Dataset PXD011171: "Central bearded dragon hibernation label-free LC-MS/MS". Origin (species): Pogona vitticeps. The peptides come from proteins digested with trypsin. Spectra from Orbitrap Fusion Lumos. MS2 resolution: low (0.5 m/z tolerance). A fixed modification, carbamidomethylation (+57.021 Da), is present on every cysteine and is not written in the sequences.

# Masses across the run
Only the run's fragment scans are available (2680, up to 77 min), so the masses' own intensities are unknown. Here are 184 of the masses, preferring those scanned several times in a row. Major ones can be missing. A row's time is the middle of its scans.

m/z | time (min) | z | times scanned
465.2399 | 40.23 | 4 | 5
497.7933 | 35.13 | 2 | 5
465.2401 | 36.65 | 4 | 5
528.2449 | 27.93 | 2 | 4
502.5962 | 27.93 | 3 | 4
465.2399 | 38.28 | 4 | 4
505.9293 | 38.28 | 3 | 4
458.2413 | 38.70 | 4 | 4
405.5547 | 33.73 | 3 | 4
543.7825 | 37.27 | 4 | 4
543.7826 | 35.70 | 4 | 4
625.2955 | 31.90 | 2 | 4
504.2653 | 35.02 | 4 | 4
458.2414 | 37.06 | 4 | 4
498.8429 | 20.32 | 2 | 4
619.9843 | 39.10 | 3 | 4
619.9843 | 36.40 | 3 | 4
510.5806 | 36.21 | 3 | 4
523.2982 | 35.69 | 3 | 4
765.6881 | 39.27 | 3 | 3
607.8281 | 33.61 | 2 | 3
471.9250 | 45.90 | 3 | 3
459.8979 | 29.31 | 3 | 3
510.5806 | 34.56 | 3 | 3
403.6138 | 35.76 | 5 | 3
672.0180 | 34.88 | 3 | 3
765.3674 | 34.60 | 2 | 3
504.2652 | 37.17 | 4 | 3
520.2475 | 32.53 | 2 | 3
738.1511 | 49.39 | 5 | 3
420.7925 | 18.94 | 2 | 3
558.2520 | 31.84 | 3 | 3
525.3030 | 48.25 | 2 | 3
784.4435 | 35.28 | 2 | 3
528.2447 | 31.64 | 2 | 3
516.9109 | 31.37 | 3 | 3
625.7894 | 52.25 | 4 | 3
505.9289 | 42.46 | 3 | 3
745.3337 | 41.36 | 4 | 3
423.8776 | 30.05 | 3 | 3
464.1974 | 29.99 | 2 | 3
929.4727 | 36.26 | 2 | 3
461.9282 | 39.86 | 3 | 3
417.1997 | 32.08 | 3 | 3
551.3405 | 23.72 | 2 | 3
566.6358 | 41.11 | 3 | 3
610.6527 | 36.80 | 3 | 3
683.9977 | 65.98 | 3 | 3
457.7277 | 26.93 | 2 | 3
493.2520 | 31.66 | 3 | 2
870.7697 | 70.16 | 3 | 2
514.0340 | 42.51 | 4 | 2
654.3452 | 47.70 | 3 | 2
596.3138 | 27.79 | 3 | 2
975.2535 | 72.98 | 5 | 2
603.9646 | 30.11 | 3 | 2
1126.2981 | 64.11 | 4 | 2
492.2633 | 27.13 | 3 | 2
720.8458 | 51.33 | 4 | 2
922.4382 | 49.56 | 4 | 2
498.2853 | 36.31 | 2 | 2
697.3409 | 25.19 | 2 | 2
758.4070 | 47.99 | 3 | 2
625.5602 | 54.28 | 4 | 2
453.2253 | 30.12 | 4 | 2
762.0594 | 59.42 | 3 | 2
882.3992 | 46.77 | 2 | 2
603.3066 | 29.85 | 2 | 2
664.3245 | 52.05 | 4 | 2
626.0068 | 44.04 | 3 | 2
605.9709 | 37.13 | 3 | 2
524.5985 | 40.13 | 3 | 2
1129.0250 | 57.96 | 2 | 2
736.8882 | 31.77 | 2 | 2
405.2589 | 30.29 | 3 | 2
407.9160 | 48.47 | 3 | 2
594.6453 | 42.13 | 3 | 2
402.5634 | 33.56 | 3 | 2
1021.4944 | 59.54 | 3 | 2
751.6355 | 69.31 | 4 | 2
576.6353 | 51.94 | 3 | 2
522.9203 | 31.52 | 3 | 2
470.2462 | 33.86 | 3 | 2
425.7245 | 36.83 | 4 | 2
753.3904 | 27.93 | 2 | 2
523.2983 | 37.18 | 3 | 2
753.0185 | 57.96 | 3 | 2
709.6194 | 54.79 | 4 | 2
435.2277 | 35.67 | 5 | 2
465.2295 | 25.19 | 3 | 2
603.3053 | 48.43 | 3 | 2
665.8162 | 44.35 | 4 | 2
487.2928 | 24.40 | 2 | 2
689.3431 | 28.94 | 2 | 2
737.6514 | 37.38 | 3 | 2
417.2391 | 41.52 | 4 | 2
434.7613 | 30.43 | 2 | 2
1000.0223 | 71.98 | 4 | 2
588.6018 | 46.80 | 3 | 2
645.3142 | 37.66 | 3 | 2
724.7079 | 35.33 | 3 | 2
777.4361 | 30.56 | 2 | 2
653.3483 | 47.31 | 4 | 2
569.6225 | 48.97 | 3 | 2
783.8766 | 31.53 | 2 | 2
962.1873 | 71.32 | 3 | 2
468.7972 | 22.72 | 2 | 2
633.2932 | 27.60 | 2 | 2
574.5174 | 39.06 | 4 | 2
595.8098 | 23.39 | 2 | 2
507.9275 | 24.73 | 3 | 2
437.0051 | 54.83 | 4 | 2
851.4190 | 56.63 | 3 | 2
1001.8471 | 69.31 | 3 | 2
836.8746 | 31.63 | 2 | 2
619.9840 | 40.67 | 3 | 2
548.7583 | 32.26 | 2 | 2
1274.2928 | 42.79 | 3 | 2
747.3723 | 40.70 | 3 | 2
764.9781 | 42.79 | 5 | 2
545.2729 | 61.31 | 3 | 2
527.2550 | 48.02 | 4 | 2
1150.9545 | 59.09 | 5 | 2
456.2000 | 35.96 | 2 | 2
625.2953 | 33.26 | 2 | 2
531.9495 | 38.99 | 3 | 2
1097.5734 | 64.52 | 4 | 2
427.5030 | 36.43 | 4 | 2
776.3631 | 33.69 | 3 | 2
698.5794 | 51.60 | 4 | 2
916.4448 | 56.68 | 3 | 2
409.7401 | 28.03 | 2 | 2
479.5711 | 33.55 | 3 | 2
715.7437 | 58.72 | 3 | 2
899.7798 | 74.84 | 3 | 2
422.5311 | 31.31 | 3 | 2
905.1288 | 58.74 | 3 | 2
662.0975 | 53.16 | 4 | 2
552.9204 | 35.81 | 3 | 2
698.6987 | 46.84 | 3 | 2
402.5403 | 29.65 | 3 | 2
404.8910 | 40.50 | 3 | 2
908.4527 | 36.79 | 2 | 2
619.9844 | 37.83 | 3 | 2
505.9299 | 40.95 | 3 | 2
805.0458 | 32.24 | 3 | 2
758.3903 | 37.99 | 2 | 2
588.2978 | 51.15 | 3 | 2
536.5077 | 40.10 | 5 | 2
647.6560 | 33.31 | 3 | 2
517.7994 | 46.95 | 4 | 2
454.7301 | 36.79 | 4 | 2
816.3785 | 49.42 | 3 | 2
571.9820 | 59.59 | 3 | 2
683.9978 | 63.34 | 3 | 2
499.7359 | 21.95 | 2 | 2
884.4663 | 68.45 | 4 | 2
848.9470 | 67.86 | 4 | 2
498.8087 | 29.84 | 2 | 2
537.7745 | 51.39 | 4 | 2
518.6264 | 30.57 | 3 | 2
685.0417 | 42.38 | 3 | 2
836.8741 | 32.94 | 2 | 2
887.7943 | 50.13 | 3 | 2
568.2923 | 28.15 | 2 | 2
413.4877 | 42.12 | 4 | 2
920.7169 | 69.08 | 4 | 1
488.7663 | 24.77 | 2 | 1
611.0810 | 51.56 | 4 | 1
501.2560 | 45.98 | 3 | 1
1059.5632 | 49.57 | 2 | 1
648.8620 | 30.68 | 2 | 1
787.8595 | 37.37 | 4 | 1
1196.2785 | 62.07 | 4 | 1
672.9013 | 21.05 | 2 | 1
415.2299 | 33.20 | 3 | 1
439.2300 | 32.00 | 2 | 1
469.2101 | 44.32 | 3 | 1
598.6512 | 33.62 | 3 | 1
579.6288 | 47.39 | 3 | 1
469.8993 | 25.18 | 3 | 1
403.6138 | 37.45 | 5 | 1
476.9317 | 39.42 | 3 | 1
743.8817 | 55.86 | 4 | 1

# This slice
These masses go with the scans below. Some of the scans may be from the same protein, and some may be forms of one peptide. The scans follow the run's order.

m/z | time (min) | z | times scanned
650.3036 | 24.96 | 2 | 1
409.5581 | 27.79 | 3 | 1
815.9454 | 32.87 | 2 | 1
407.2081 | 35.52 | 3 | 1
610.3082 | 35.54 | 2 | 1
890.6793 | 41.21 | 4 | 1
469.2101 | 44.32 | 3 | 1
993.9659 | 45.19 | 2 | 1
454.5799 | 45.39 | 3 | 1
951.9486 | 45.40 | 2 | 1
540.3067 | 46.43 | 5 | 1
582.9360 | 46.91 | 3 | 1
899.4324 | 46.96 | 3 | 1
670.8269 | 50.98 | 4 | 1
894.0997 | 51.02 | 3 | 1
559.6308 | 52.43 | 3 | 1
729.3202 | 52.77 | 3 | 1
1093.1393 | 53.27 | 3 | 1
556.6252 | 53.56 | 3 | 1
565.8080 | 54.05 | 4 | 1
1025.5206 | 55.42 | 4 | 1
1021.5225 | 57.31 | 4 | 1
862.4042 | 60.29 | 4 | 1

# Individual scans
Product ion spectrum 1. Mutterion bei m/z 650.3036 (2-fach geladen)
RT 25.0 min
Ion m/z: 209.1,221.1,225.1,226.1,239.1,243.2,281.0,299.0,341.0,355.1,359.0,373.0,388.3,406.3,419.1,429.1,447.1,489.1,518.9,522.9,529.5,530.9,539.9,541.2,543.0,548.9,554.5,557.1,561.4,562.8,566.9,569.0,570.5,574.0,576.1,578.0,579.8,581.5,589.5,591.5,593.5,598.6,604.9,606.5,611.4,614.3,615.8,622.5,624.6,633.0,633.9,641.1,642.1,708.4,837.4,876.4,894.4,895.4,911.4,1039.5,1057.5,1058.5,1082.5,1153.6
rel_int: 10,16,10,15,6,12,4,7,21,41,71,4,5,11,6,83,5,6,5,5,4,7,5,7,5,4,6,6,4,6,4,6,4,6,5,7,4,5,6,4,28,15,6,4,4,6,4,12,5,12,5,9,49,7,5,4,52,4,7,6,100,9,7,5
Fragment matches:
- y(6), 708.4
- y(6)^2, 355.1
- y(7), 837.4
- y(8), 894.4
- y(9), 1057.5
- b(2), 243.2
- b(3), 406.3
- b(9), 1082.5
- b(10), 1153.6
- y(8)-18, 876.4
- y(9)-18, 1039.5
- b(2)-18, 225.1
- b(2)-17, 226.1
- b(3)-18, 388.3
- y(5) or y(10)^2, 593.5
- precursor-18^2, 641.1
- y(8) 13C, 895.4
- y(9) 13C, 1058.5
Best match: NKYGEDSCKAK (confidence 0.99)
From: Titin (TTN, A0ABM5EUM0)

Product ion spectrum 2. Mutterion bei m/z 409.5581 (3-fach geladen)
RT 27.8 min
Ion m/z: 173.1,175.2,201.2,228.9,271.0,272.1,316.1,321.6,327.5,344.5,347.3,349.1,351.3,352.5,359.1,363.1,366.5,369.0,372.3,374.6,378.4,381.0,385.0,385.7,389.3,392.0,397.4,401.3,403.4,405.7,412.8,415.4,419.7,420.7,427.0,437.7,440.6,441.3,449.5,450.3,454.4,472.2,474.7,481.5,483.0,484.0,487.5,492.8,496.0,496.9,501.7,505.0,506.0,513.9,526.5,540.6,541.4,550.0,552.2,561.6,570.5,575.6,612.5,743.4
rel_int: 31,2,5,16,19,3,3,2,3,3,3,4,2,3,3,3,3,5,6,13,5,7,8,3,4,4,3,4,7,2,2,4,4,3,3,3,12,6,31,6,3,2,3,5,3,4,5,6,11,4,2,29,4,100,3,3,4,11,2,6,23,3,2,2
Fragment matches:
- y(4), 541.4
- y(5), 612.5
- y(6)^2, 385.0
- y(7)^2, 449.5
- y(8)^2, 513.9
- y(9)^2, 570.5
- b(2), 201.2
- y(8)-18^2, 505.0
- a(2), 173.1
Best match: SLEERATRHK (confidence 0.99)
From: Titin (TTN, A0ABM5EUM0)

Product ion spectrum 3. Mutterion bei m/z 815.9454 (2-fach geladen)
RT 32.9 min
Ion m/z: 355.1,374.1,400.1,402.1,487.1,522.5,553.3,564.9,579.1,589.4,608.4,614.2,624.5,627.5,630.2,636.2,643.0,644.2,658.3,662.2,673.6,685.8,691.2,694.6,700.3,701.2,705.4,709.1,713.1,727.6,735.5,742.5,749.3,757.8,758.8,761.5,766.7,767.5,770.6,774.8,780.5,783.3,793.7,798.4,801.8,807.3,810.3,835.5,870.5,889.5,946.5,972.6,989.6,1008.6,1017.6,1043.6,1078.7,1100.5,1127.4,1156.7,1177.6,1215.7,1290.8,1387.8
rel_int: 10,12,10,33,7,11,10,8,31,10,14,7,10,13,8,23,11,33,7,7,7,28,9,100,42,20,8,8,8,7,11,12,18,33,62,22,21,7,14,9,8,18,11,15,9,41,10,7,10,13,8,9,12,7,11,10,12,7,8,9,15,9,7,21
Fragment matches:
- y(5), 553.3
- y(6), 624.5
- y(7), 761.5
- y(8), 889.5
- y(9), 1017.6
- y(10), 1177.6
- y(10)^2, 589.4
- y(11), 1290.8
- y(12), 1387.8
- y(12)^2, 694.6
- y(13)^2, 758.8
- b(5), 614.2
- b(6), 742.5
- b(7), 870.5
- b(9), 1078.7
- b(10), 1215.7
- b(10)^2, 608.4
- b(11)^2, 644.2
- b(12)^2, 700.3
- b(13)^2, 757.8
- b(8)-18, 989.6
- precursor-18^2, 807.3
Best match: DKPLCKKHAHAINV (confidence 0.99)
From: LIM domain-binding protein 3 isoform X1 (LDB3, A0A6J0ULN4)

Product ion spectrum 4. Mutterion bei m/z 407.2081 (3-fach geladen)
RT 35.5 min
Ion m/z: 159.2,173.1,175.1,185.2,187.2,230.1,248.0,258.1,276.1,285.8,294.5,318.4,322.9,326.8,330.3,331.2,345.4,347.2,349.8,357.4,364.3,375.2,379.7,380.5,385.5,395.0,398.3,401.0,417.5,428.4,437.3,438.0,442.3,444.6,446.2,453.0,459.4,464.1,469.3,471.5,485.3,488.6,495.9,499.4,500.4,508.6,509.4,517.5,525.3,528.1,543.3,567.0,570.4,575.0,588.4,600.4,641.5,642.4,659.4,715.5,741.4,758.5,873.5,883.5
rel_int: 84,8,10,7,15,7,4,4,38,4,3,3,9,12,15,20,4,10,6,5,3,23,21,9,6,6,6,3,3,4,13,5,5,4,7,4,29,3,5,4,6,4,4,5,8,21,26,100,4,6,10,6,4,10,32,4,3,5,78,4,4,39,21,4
Fragment matches:
- y(1), 175.1
- y(3), 331.2
- y(4), 459.4
- y(5), 588.4
- y(6), 659.4
- y(6)^2, 330.3
- y(7), 758.5
- y(7)^2, 379.7
- y(8), 873.5
- y(8)^2, 437.3
- y(9)^2, 517.5
- y(10)^2, 567.0
- b(2), 187.2
- b(3), 347.2
- y(4)-17, 442.3
- y(5)-18, 570.4
- y(6)-17, 642.4
- b(5)-18, 543.3
- a(2), 159.2
Best match: SVCDVAEKGVR (confidence 0.99)
From: Perilipin (LOC110079248, A0ABM5EM46)

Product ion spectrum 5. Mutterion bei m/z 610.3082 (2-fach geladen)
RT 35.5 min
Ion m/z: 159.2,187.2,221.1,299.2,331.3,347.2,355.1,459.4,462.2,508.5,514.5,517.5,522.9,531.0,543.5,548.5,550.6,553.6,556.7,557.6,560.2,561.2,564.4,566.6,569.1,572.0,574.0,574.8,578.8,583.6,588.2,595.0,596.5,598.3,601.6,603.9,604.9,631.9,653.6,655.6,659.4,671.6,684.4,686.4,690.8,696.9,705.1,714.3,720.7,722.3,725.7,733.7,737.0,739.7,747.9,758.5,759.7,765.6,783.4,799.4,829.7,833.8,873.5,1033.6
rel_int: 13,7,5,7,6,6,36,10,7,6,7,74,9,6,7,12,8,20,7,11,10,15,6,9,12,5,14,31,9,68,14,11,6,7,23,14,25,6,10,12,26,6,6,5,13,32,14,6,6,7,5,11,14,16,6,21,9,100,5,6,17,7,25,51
Same neutral mass as scan 4, in a different charge state and at about the same time. Recurring here: that scan's b(2), b(3), y(3), y(4), y(6), y(7), y(8) and y(9)^2.
Fragment matches:
- y(3), 331.3
- y(4), 459.4
- y(6), 659.4
- y(7), 758.5
- y(8), 873.5
- y(9), 1033.6
- y(9)^2, 517.5
- b(2), 187.2
- b(3), 347.2
- b(4), 462.2
- b(5), 561.2
- a(2), 159.2
- precursor-18^2, 601.6
- y(7) 13C, 759.7
Best match: SVCDVAEKGVR (confidence 0.99)
From: Perilipin (LOC110079248, A0ABM5EM46)

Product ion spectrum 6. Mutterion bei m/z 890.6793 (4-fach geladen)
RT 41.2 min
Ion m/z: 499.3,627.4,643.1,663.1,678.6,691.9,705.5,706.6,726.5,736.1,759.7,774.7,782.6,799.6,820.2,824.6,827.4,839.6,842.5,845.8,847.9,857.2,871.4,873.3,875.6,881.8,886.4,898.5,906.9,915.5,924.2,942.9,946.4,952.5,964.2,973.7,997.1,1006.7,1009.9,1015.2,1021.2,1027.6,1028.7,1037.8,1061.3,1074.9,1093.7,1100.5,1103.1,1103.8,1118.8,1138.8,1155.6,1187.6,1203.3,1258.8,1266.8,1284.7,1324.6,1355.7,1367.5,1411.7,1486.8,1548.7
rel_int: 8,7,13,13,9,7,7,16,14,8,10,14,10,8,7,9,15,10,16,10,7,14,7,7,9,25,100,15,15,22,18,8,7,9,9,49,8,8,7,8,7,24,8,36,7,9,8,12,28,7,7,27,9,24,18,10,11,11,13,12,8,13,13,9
Fragment matches:
- y(6), 705.5
- y(7), 842.5
- y(9), 1100.5
- y(11), 1324.6
- y(11)^2, 663.1
- y(12), 1411.7
- y(12)^2, 706.6
- y(13), 1548.7
- y(16)^2, 924.2
- y(17)^2, 973.7
- y(18)^2, 1037.8
- y(19)^2, 1103.1
- y(20)^2, 1138.8
- y(20)^3, 759.7
- y(21)^2, 1203.3
- y(24)^2, 1367.5
- y(27)^3, 1021.2
- b(4), 499.3
- b(5), 627.4
- b(6), 726.5
- b(7), 827.4
- b(8), 898.5
- b(9), 1027.6
- b(10), 1155.6
- b(11), 1284.7
- b(11)^2, 643.1
- b(12), 1355.7
- b(12)^2, 678.6
- b(13), 1486.8
- b(18)^2, 1006.7
- b(20)^2, 1118.8
- b(25)^3, 952.5
- precursor-18^4, 886.4
- b(9) 13C, 1028.7
Best match: QRVDQVTAEQEAMKVQAVHSHSEEHQEATTR (confidence 0.98)
From: Synaptopodin-2 isoform X1 (SYNPO2, A0A6J0SQE1)

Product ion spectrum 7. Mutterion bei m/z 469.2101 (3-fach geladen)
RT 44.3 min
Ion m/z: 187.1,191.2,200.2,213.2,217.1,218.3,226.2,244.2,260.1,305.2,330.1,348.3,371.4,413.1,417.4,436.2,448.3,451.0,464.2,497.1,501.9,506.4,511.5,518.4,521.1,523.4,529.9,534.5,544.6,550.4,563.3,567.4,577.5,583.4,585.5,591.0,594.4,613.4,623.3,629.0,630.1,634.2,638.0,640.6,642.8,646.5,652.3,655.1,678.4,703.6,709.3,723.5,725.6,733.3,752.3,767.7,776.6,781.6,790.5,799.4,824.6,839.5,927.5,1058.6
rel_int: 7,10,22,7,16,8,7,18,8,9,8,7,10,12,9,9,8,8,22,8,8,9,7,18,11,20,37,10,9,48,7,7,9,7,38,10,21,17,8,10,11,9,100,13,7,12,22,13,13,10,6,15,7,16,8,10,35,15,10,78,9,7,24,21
Fragment matches:
- y(3), 305.2
- y(4), 436.2
- y(5), 523.4
- y(6), 652.3
- y(7), 799.4
- y(8), 927.5
- y(8)^2, 464.2
- y(9), 1058.6
- y(9)^2, 529.9
- y(10)^2, 594.4
- y(11)^2, 638.0
- b(3), 348.3
- y(2)-18, 200.2
- y(11)-18^2, 629.0
- b(3)-18, 330.1
- a(2), 191.2
- y(10)-18^2 or b(10)-18^2, 585.5
Best match: MSEMKFESMSAK (confidence 0.99)
From: Titin (TTN, A0ABM5EUM0)

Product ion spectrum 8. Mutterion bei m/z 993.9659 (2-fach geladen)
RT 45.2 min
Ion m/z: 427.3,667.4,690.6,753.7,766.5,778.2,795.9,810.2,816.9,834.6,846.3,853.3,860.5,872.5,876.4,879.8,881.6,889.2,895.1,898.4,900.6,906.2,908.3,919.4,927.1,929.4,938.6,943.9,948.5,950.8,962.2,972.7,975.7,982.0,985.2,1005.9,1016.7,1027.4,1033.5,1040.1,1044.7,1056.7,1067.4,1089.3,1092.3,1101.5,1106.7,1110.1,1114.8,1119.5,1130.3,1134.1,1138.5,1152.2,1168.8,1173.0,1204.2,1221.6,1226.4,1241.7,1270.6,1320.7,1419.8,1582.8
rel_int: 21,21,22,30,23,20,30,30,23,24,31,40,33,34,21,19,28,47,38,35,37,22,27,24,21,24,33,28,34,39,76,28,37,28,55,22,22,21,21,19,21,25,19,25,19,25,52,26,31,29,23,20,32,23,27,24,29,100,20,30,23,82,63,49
Fragment matches:
- y(10), 1106.7
- y(11), 1221.6
- y(12), 1320.7
- y(13), 1419.8
- y(14), 1582.8
- b(5), 667.4
- b(6), 766.5
- precursor-18^2, 985.2
Best match: M[Oxidation]EKYVVDSETVQANMAR (confidence 0.90)
From: Synaptopodin-2 isoform X1 (SYNPO2, A0A6J0SQE1)

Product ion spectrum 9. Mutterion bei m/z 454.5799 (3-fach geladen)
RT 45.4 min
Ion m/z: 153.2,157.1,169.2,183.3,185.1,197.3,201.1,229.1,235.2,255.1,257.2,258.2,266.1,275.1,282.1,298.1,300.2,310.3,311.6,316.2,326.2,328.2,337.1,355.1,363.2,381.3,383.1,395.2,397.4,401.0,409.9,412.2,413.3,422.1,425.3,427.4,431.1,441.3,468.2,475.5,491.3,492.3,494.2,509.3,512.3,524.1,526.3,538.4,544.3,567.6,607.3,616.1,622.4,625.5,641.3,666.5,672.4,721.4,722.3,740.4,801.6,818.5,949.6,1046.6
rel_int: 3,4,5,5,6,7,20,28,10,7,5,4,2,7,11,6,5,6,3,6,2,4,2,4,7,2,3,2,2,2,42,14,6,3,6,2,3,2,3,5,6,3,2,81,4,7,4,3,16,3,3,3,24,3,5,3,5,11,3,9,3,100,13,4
Fragment matches:
- y(2), 275.1
- y(3), 412.2
- y(4), 509.3
- y(5), 622.4
- y(6), 721.4
- y(7), 818.5
- y(7)^2, 409.9
- y(8), 949.6
- y(8)^2, 475.5
- y(9), 1046.6
- b(2), 229.1
- b(3), 316.2
- b(5), 544.3
- b(6), 641.3
- b(7), 740.4
- y(2)-18, 257.2
- y(4)-18, 491.3
- b(3)-18, 298.1
- b(5)-18, 526.3
- a(2), 201.1
- y(6) 13C, 722.3
Best match: IDSPMPVIPHQK (confidence 0.99)
From: LIM domain-binding protein 3 isoform X1 (LDB3, A0A6J0ULN4)

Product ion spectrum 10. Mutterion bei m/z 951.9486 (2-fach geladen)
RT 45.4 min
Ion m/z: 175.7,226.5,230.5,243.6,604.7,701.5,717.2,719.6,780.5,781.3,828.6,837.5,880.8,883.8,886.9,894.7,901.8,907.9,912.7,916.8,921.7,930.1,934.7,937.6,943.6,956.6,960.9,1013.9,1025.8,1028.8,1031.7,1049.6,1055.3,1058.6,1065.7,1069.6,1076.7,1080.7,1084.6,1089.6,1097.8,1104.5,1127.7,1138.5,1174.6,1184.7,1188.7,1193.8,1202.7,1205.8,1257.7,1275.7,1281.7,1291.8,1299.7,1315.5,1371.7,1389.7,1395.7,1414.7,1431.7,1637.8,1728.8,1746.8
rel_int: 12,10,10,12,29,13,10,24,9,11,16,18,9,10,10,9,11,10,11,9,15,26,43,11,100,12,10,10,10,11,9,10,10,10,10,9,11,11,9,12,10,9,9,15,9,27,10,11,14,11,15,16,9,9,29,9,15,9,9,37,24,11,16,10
Fragment matches:
- y(5), 719.6
- y(8), 1076.7
- y(9), 1205.8
- y(11), 1431.7
- y(12)^2, 780.5
- y(13)^2, 837.5
- y(14)^2, 901.8
- b(8), 956.6
- b(9), 1069.6
- b(10), 1184.7
- b(11), 1299.7
- b(14), 1728.8
- y(5)-18, 701.5
- y(8)-18, 1058.6
- y(9)-17, 1188.7
- y(11)-17, 1414.7
- b(11)-18, 1281.7
Best match: TQNKPEEELDDWSRR (confidence 0.99)
From: LIM domain-binding protein 3 isoform X1 (LDB3, A0A6J0ULN4)

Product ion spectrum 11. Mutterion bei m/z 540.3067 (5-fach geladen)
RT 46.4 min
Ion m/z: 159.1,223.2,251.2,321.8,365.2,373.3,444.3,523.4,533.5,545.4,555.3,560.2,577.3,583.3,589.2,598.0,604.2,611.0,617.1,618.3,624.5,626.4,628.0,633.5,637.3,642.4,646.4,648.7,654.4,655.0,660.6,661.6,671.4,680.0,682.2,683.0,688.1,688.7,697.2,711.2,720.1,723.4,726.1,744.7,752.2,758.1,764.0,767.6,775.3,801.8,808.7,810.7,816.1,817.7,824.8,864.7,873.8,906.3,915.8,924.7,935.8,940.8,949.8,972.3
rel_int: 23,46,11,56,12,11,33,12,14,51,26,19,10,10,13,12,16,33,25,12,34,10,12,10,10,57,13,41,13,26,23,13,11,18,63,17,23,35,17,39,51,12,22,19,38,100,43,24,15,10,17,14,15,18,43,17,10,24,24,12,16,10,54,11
Fragment matches:
- y(3), 373.3
- y(4), 444.3
- y(5), 545.4
- y(6), 642.4
- y(6)^2, 321.8
- y(15)^2, 817.7
- y(16)^3, 583.3
- y(17)^2, 924.7
- y(17)^3, 617.1
- y(20)^3, 726.1
- y(21)^3, 764.0
- b(2), 159.1
- b(5), 523.4
- b(21)^3, 752.2
- y(7)-18, 723.4
Best match: SASYNLTLTLQKSKRPAPVPTATPR (confidence 0.99)
From: LIM domain-binding protein 3 isoform X1 (LDB3, A0A6J0ULN4)

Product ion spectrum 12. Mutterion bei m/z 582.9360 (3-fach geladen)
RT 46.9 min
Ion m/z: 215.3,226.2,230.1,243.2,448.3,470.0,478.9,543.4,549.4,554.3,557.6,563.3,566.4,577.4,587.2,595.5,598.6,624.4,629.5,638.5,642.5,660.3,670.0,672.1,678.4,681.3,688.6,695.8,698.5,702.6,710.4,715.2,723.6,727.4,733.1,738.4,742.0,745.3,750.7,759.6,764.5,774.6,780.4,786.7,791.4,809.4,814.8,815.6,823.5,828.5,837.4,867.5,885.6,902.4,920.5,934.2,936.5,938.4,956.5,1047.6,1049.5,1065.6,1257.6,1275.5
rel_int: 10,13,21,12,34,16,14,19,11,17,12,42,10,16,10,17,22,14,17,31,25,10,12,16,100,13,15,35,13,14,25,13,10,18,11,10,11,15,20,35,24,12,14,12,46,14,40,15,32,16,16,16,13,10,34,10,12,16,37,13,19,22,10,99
Against scan 10, this peptide measures about 156.10 Da lighter. Recurring here: that scan's b(8). Shifted by that mass, divided by the ion's charge: that scan's y(5) to 563.3 (y(4) here), y(8) to 920.5 (y(7) here), y(9) to 1049.5 (y(8) here), y(11) to 1275.5 (y(10) here), y(12)^2 to 702.6 (y(11)^2 here).
Fragment matches:
- y(3), 448.3
- y(4), 563.3
- y(5), 678.4
- y(6), 791.4
- y(7), 920.5
- y(8), 1049.5
- y(10), 1275.5
- y(10)^2, 638.5
- y(11)^2, 702.6
- y(12)^2, 759.6
- y(13)^2, 823.5
- b(2), 230.1
- b(6), 698.5
- b(8), 956.5
- b(8)^2, 478.9
- y(5)-18, 660.3
- y(10)-18, 1257.6
- y(10)-18^2, 629.5
- b(7)-18, 809.4
- b(8)-18, 938.4
- b(8)-18^2, 470.0
Best match: TQNKPEEELDDWSR (confidence 0.99)
From: LIM domain-binding protein 3 isoform X1 (LDB3, A0A6J0ULN4)

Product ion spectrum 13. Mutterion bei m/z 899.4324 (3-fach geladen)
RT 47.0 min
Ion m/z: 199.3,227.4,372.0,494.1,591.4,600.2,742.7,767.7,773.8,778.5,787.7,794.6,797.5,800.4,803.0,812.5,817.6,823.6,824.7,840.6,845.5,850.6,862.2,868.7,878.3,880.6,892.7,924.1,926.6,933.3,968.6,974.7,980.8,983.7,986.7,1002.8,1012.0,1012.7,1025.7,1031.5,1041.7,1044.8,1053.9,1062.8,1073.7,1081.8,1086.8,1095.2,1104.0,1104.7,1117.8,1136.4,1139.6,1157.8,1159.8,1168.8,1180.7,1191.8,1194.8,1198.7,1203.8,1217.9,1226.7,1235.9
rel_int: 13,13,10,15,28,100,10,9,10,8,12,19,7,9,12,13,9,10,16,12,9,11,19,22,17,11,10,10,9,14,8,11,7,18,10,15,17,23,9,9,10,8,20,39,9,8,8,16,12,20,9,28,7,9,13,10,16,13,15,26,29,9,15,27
Fragment matches:
- y(6)^2, 372.0
- y(8), 986.7
- y(8)^2, 494.1
- y(10), 1198.7
- y(10)^2, 600.2
- y(14)^2, 868.7
- y(15)^2, 933.3
- y(16)^2, 983.7
- y(17)^2, 1012.0
- y(18)^2, 1062.8
- y(19)^2, 1136.4
- y(21)^2, 1235.9
- y(10)-18, 1180.7
Best match: ILAQM[Oxidation]TGTEYMQDPDEDALRRAR (confidence 0.90)
From: a variant or close relative of LIM domain-binding protein 3 isoform X1 (LDB3, A0A6J0ULN4)

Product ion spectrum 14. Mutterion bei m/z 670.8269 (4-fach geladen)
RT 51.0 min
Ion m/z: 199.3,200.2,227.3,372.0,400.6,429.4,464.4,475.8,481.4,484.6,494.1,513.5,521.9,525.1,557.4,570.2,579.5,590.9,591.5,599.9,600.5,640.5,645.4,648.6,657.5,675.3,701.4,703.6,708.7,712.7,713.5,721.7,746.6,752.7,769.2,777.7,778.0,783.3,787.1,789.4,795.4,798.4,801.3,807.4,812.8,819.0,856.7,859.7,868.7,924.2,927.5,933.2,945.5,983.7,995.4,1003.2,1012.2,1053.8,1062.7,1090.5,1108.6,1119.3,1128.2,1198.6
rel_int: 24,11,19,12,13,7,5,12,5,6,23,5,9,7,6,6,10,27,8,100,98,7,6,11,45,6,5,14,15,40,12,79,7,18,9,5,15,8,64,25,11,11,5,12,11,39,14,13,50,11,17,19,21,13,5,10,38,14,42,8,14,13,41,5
Relative to scan 13, the neutral mass is about 16.00 Da lighter. Shared peaks include that scan's y(8)^2, y(10), y(10)^2, y(14)^2, y(15)^2, y(16)^2, y(17)^2 and y(18)^2. Moved by the same mass, divided by the ion's charge: scan 13's y(19)^2 to 1128.2.
Fragment matches:
- y(6)^2, 372.0
- y(7)^2, 429.4
- y(8)^2, 494.1
- y(10), 1198.6
- y(10)^2, 599.9
- y(11)^2, 657.5
- y(12)^2, 721.7
- y(12)^3, 481.4
- y(13)^2, 787.1
- y(13)^3, 525.1
- y(14)^2, 868.7
- y(14)^3, 579.5
- y(15)^2, 933.2
- y(16)^2, 983.7
- y(17)^2, 1012.2
- y(18)^2, 1062.7
- y(19)^2, 1128.2
- y(19)^3, 752.7
- y(20)^3, 795.4
- y(21)^3, 819.0
- y(22)^3, 856.7
- b(2), 227.3
- b(5), 557.4
- b(9), 945.5
- b(10), 1108.6
- y(13)-18^2, 778.0
- y(19)-18^2, 1119.3
- b(8)-18, 798.4
- b(9)-18, 927.5
- b(10)-18, 1090.5
- a(2), 199.3
Best match: ILAQMTGTEYMQDPDEDALRRAR (confidence 0.99)
From: a variant or close relative of LIM domain-binding protein 3 isoform X1 (LDB3, A0A6J0ULN4)

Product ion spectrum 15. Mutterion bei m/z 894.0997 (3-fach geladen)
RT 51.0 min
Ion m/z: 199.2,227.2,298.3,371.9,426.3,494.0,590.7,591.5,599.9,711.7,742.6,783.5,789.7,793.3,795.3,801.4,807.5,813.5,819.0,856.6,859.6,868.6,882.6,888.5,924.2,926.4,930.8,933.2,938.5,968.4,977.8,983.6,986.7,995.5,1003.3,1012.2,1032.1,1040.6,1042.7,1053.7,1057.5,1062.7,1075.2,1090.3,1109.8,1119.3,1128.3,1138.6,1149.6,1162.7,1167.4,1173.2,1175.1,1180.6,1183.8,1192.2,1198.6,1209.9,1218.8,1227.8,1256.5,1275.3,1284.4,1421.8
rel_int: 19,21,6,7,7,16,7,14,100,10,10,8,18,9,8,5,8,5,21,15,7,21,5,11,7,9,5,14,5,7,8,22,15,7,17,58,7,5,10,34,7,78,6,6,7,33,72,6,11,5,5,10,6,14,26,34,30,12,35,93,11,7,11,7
Same neutral mass as scan 14, in a different charge state and at about the same time. Recurring here: scan 14's y(15)^2, y(16)^2, y(17)^2, y(18)^2, y(19)^2, y(20)^3, y(21)^3 and y(22)^3.
Fragment matches:
- y(6), 742.6
- y(6)^2, 371.9
- y(8), 986.7
- y(8)^2, 494.0
- y(10), 1198.6
- y(10)^2, 599.9
- y(14)^2, 868.6
- y(15)^2, 933.2
- y(16)^2, 983.6
- y(17)^2, 1012.2
- y(18)^2, 1062.7
- y(19)^2, 1128.3
- y(20)^2, 1192.2
- y(20)^3, 795.3
- y(21)^2, 1227.8
- y(21)^3, 819.0
- y(22)^2, 1284.4
- y(22)^3, 856.6
- b(2), 227.2
- b(3), 298.3
- b(4), 426.3
- y(8)-18, 968.4
- y(10)-18, 1180.6
- y(14)-18^2, 859.6
- y(17)-18^2, 1003.3
- y(19)-18^2, 1119.3
- y(22)-18^2, 1275.3
- a(2), 199.2
- precursor-18^3, 888.5
Best match: ILAQMTGTEYMQDPDEDALRRAR (confidence 0.99)
From: a variant or close relative of LIM domain-binding protein 3 isoform X1 (LDB3, A0A6J0ULN4)

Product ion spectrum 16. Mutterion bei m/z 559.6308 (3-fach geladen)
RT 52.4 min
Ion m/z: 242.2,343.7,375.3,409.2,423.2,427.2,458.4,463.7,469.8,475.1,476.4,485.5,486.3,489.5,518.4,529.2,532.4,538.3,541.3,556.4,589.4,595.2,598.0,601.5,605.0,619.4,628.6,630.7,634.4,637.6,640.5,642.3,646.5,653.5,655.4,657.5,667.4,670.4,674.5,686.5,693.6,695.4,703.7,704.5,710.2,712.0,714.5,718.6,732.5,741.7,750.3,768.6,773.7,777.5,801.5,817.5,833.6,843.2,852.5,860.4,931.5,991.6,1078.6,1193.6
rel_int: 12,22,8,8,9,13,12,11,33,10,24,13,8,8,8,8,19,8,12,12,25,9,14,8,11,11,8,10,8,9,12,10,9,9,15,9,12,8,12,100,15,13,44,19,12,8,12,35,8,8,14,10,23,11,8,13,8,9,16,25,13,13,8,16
Fragment matches:
- y(3), 375.3
- y(4), 476.4
- y(5), 589.4
- y(6), 686.5
- y(6)^2, 343.7
- y(7), 817.5
- y(7)^2, 409.2
- y(8), 931.5
- y(9), 1078.6
- y(10), 1193.6
- y(13)^2, 718.6
- b(2), 242.2
- b(8), 860.4
- b(9), 991.6
- b(11)^2, 601.5
Best match: LQGGKDFNMPLTISR (confidence 0.99)
From: LIM domain-binding protein 3 isoform X1 (LDB3, A0A6J0ULN4)

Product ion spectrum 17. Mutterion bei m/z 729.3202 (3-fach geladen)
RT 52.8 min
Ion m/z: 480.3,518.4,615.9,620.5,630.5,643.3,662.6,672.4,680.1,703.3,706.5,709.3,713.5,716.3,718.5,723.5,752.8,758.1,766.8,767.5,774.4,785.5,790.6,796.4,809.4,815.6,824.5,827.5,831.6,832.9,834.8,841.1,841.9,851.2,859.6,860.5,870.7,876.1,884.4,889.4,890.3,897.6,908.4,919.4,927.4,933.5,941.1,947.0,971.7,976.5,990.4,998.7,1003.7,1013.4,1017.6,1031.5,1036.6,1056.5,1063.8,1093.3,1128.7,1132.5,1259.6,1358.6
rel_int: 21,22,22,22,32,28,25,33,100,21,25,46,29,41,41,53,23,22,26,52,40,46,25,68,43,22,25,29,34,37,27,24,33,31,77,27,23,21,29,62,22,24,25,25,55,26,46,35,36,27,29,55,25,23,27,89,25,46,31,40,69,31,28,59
Fragment matches:
- y(7), 709.3
- y(8), 796.4
- y(9), 927.4
- y(10), 1056.5
- y(16)^2, 889.4
- y(18)^2, 976.5
- b(8), 884.4
- b(9), 1031.5
- b(11), 1259.6
- b(11)^2, 630.5
- b(9)-18, 1013.4
- precursor-18^3, 723.5
Best match: SM[Oxidation]SSMKESFVEMSSTSVMGK (confidence 0.55); SMSSM[Oxidation]KESFVEMSSTSVMGK (confidence 0.35)
The site of the modification is ambiguous.
From: Titin (TTN, A0ABM5EUM0)

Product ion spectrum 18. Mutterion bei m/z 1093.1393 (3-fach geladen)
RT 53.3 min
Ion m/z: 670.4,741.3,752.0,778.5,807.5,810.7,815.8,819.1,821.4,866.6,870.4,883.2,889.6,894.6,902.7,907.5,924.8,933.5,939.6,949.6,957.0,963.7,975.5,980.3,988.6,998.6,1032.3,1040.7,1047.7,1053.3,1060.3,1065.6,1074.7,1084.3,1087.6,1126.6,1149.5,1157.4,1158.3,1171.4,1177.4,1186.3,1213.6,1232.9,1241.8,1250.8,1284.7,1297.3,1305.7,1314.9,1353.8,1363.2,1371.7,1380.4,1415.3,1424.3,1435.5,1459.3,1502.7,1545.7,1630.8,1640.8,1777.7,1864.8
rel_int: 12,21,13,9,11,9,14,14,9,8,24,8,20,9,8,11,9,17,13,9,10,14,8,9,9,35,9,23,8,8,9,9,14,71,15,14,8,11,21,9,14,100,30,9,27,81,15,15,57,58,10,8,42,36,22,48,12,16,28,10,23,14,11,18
Fragment matches:
- y(6), 670.4
- y(7), 741.3
- y(8), 870.4
- y(9), 998.6
- y(10), 1126.6
- y(11), 1213.6
- y(12), 1284.7
- y(13), 1371.7
- y(14), 1502.7
- y(14)^2, 752.0
- y(15), 1630.8
- y(16), 1777.7
- y(16)^2, 889.6
- y(17), 1864.8
- y(19)^2, 1040.7
- y(20)^2, 1084.3
- y(21)^2, 1157.4
- y(22)^2, 1186.3
- y(23)^2, 1250.8
- y(24)^2, 1314.9
- y(25)^2, 1380.4
- y(26)^3, 949.6
- y(27)^2, 1459.3
- b(8), 778.5
- b(9), 907.5
- y(23)-18^2, 1241.8
- y(24)-18^2, 1305.7
Best match: TSGDASMQEGFSSQSFQMSASKQEASFSSSR (confidence 0.99)
From: Titin (TTN, A0ABM5EUM0)

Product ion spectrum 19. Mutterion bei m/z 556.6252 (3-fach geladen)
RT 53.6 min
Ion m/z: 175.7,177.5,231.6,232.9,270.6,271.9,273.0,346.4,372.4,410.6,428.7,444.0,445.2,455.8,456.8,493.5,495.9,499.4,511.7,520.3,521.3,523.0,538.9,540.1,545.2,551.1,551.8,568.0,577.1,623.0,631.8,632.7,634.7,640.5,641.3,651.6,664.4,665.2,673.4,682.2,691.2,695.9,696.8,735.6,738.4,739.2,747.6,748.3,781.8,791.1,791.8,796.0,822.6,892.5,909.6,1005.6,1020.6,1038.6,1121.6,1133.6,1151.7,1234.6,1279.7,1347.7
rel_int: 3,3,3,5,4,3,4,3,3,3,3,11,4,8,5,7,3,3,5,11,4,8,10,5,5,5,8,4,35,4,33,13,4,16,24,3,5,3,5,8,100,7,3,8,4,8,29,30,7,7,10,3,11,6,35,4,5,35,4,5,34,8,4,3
Fragment matches:
- y(6), 735.6
- y(7), 822.6
- y(8), 909.6
- y(9), 1038.6
- y(10), 1151.7
- y(11), 1279.7
- y(11)^2, 640.5
- y(12)^2, 691.2
- y(13)^2, 747.6
- y(14)^2, 791.1
- b(11), 1121.6
- y(8)-17, 892.5
- y(9)-18, 1020.6
- y(12)-18^2, 682.2
- y(13)-17^2, 739.2
- b(5)-18, 499.4
Best match: SSLTQLESSTSRMIK (confidence 0.99)
From: Titin (TTN, A0ABM5EUM0)

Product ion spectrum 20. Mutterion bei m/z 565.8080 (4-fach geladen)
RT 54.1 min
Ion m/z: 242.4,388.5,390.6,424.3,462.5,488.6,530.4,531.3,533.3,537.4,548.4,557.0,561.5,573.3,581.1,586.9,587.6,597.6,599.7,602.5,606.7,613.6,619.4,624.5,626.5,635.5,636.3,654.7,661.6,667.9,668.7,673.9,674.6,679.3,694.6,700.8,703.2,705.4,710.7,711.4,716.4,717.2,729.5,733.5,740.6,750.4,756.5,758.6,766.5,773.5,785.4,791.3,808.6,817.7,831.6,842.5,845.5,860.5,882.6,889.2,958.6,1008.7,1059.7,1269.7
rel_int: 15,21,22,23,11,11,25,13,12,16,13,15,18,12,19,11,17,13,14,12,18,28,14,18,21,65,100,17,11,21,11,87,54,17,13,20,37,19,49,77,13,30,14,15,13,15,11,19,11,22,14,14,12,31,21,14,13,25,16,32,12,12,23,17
Against scan 16, this peptide measures about 583.33 Da heavier. The peaks in common include scan 16's b(2) and b(8). Shifted by that mass, divided by the ion's charge: scan 16's y(3) to 958.6 (y(9) here), y(4) to 1059.7 (y(10) here), y(6) to 1269.7 (y(12) here), y(6)^2 to 635.5 (y(12)^2 here).
Fragment matches:
- y(4), 388.5
- y(6), 602.5
- y(7), 758.6
- y(8), 845.5
- y(9), 958.6
- y(10), 1059.7
- y(10)^2, 530.4
- y(11)^2, 586.9
- y(12), 1269.7
- y(12)^2, 635.5
- y(12)^3, 424.3
- y(15)^2, 831.6
- y(16)^2, 889.2
- y(19)^3, 673.9
- b(2), 242.4
- b(8), 860.5
- y(7)-18, 740.6
- b(7)-17, 729.5
- b(8)-18, 842.5
- precursor-18^4, 561.5
Best match: LQGGKDFNMPLTISRITPGSK (confidence 0.99)
From: LIM domain-binding protein 3 isoform X1 (LDB3, A0A6J0ULN4)

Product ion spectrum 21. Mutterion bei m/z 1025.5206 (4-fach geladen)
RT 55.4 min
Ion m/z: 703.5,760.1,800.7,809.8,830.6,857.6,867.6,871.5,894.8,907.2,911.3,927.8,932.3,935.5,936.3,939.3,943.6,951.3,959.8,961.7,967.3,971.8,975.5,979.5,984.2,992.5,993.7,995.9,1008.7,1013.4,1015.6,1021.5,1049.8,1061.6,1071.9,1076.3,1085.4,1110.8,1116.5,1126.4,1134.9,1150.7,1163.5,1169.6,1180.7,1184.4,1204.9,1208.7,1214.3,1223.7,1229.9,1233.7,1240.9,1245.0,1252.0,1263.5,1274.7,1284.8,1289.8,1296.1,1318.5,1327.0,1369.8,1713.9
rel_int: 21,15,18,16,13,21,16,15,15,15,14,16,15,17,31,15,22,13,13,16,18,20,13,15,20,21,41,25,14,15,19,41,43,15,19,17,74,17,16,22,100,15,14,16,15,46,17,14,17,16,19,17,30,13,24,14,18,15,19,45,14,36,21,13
Fragment matches:
- y(7), 830.6
- y(8), 943.6
- y(12), 1369.8
- y(15), 1713.9
- y(15)^2, 857.6
- y(16)^2, 907.2
- y(17)^2, 935.5
- y(19)^2, 1049.8
- y(20)^2, 1085.4
- y(21)^2, 1134.9
- y(22)^2, 1184.4
- y(23)^2, 1240.9
- y(25)^2, 1327.0
- y(26)^3, 927.8
- y(37)^3, 1296.1
- precursor-18^4, 1021.5
Best match: ITPGSKSAQSQM[Oxidation]SQGDLVVAIDGVNTEGMTHLEAQNKIK (confidence 0.85)
From: LIM domain-binding protein 3 isoform X1 (LDB3, A0A6J0ULN4)

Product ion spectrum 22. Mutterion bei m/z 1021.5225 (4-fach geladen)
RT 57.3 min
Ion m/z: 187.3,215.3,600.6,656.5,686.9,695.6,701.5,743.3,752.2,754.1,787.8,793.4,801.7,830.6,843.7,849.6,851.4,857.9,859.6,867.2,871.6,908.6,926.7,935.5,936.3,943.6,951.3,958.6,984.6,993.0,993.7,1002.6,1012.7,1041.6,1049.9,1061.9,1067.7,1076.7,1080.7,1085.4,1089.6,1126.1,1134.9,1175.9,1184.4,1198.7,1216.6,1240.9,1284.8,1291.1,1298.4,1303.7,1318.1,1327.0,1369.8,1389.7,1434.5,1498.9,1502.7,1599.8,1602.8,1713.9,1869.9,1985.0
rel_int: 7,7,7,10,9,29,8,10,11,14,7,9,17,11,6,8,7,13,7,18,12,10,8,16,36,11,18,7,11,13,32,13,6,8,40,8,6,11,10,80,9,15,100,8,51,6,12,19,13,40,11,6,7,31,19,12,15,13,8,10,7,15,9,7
Compared with scan 21, this peptide measures about 15.99 Da lighter. Recurring here: that scan's y(12), y(15), y(15)^2, y(17)^2, y(21)^2, y(22)^2, y(23)^2 and y(25)^2.
Fragment matches:
- y(6), 701.5
- y(7), 830.6
- y(8), 943.6
- y(9), 1080.7
- y(12), 1369.8
- y(13), 1498.9
- y(14), 1599.8
- y(15), 1713.9
- y(15)^2, 857.9
- y(17), 1869.9
- y(17)^2, 935.5
- y(18), 1985.0
- y(18)^2, 993.0
- y(21)^2, 1134.9
- y(22)^2, 1184.4
- y(23)^2, 1240.9
- y(24)^2, 1298.4
- y(25)^2, 1327.0
- y(27)^2, 1434.5
- b(2), 215.3
- b(12), 1216.6
- b(13), 1303.7
- b(18)^2, 908.6
- b(20)^2, 993.7
- b(30)^2, 1502.7
- b(11)-18, 1067.7
- b(12)-18, 1198.7
- b(20)-18^2, 984.6
- a(2), 187.3
- y(19)^2 or b(21)^2, 1049.9
Best match: ITPGSKSAQSQMSQGDLVVAIDGVNTEGMTHLEAQNKIK (confidence 0.99)
From: LIM domain-binding protein 3 isoform X1 (LDB3, A0A6J0ULN4)

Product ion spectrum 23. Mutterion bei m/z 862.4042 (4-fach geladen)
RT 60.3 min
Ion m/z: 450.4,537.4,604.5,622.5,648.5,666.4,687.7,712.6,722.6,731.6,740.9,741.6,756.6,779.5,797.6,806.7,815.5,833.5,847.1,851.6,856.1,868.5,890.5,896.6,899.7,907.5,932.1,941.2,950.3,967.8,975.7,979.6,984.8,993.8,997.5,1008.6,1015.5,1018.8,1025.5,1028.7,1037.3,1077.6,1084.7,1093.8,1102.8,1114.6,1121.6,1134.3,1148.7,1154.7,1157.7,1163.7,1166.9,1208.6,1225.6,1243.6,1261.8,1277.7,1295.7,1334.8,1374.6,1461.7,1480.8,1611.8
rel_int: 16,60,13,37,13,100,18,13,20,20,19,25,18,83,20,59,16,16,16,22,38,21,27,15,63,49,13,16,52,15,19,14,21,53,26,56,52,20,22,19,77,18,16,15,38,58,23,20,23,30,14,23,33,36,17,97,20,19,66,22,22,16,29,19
Fragment matches:
- y(4), 450.4
- y(5), 537.4
- y(6), 666.4
- y(7), 779.5
- y(8), 907.5
- y(9), 1008.6
- y(10), 1121.6
- y(11), 1208.6
- y(12), 1295.7
- y(12)^2, 648.5
- y(13)^2, 712.6
- y(14), 1480.8
- y(15), 1611.8
- y(15)^2, 806.7
- y(16)^2, 856.1
- y(17)^2, 899.7
- y(18)^2, 950.3
- y(19)^2, 993.8
- y(20)^2, 1037.3
- y(21)^2, 1102.8
- y(22)^2, 1166.9
- b(8), 868.5
- b(9), 1015.5
- b(10), 1114.6
- b(11), 1243.6
- b(11)^2, 622.5
- b(12), 1374.6
- b(13), 1461.7
- b(13)^2, 731.6
- b(22)^2, 1163.7
- b(25)^2, 1334.8
- y(12)-18, 1277.7
- y(21)-18^2, 1093.8
- b(9)-18, 997.5
- b(11)-18, 1225.6
- b(22)-18^2, 1154.7
- b(24)-18^2, 1261.8
Best match: SMSSMKESFVEMSSTSVMGKSSLTQLESSTSR (confidence 0.99)
From: Titin (TTN, A0ABM5EUM0)

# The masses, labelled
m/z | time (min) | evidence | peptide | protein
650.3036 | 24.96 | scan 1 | NKYGEDSCKAK | TTN
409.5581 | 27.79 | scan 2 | SLEERATRHK | TTN
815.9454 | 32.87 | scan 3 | DKPLCKKHAHAINV | LDB3
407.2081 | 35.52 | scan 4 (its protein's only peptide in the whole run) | SVCDVAEKGVR | Perilipin (A0ABM5EM46) (rests on one peptide)
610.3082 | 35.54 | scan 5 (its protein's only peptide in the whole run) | SVCDVAEKGVR | Perilipin (A0ABM5EM46) (rests on one peptide)
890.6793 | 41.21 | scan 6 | QRVDQVTAEQEAMKVQAVHSHSEEHQEATTR | SYNPO2
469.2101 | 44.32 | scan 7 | MSEMKFESMSAK | TTN
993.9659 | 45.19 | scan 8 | M[Oxidation]EKYVVDSETVQANMAR | SYNPO2
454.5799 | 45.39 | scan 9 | IDSPMPVIPHQK | LDB3
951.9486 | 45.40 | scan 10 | TQNKPEEELDDWSRR | LDB3
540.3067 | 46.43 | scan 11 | SASYNLTLTLQKSKRPAPVPTATPR | LDB3
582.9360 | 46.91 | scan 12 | TQNKPEEELDDWSR | LDB3
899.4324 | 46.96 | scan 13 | ILAQM[Oxidation]TGTEYMQDPDEDALRRAR | a variant or close relative of LDB3
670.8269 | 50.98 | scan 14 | ILAQMTGTEYMQDPDEDALRRAR | a variant or close relative of LDB3
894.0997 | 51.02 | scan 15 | ILAQMTGTEYMQDPDEDALRRAR | a variant or close relative of LDB3
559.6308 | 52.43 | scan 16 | LQGGKDFNMPLTISR | LDB3
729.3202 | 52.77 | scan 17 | SM[Oxidation]SSMKESFVEMSSTSVMGK (site uncertain) | TTN
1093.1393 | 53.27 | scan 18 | TSGDASMQEGFSSQSFQMSASKQEASFSSSR | TTN
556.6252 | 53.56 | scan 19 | SSLTQLESSTSRMIK | TTN
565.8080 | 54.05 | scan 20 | LQGGKDFNMPLTISRITPGSK | LDB3
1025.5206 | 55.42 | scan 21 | ITPGSKSAQSQM[Oxidation]SQGDLVVAIDGVNTEGMTHLEAQNKIK | LDB3
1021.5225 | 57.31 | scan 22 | ITPGSKSAQSQMSQGDLVVAIDGVNTEGMTHLEAQNKIK | LDB3
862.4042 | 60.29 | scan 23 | SMSSMKESFVEMSSTSVMGKSSLTQLESSTSR | TTN

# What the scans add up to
- Scans 1, 2, 7, 17, 18, 19 and 23: 7 peptides of Titin (TTN, A0ABM5EUM0). These scans cover residues 33844-33854, 34618-34627 and 35140-35217 of its 35318 residues.
- Scans 3, 9, 10, 11, 12, 13, 14, 15, 16, 20, 21 and 22: 9 peptides of LIM domain-binding protein 3 isoform X1 (LDB3, A0A6J0ULN4) or of its close relatives.
- Scans 6 and 8: 2 peptides of Synaptopodin-2 isoform X1 (SYNPO2, A0A6J0SQE1). These scans cover residues 505-535 and 891-907 of its 1282 residues.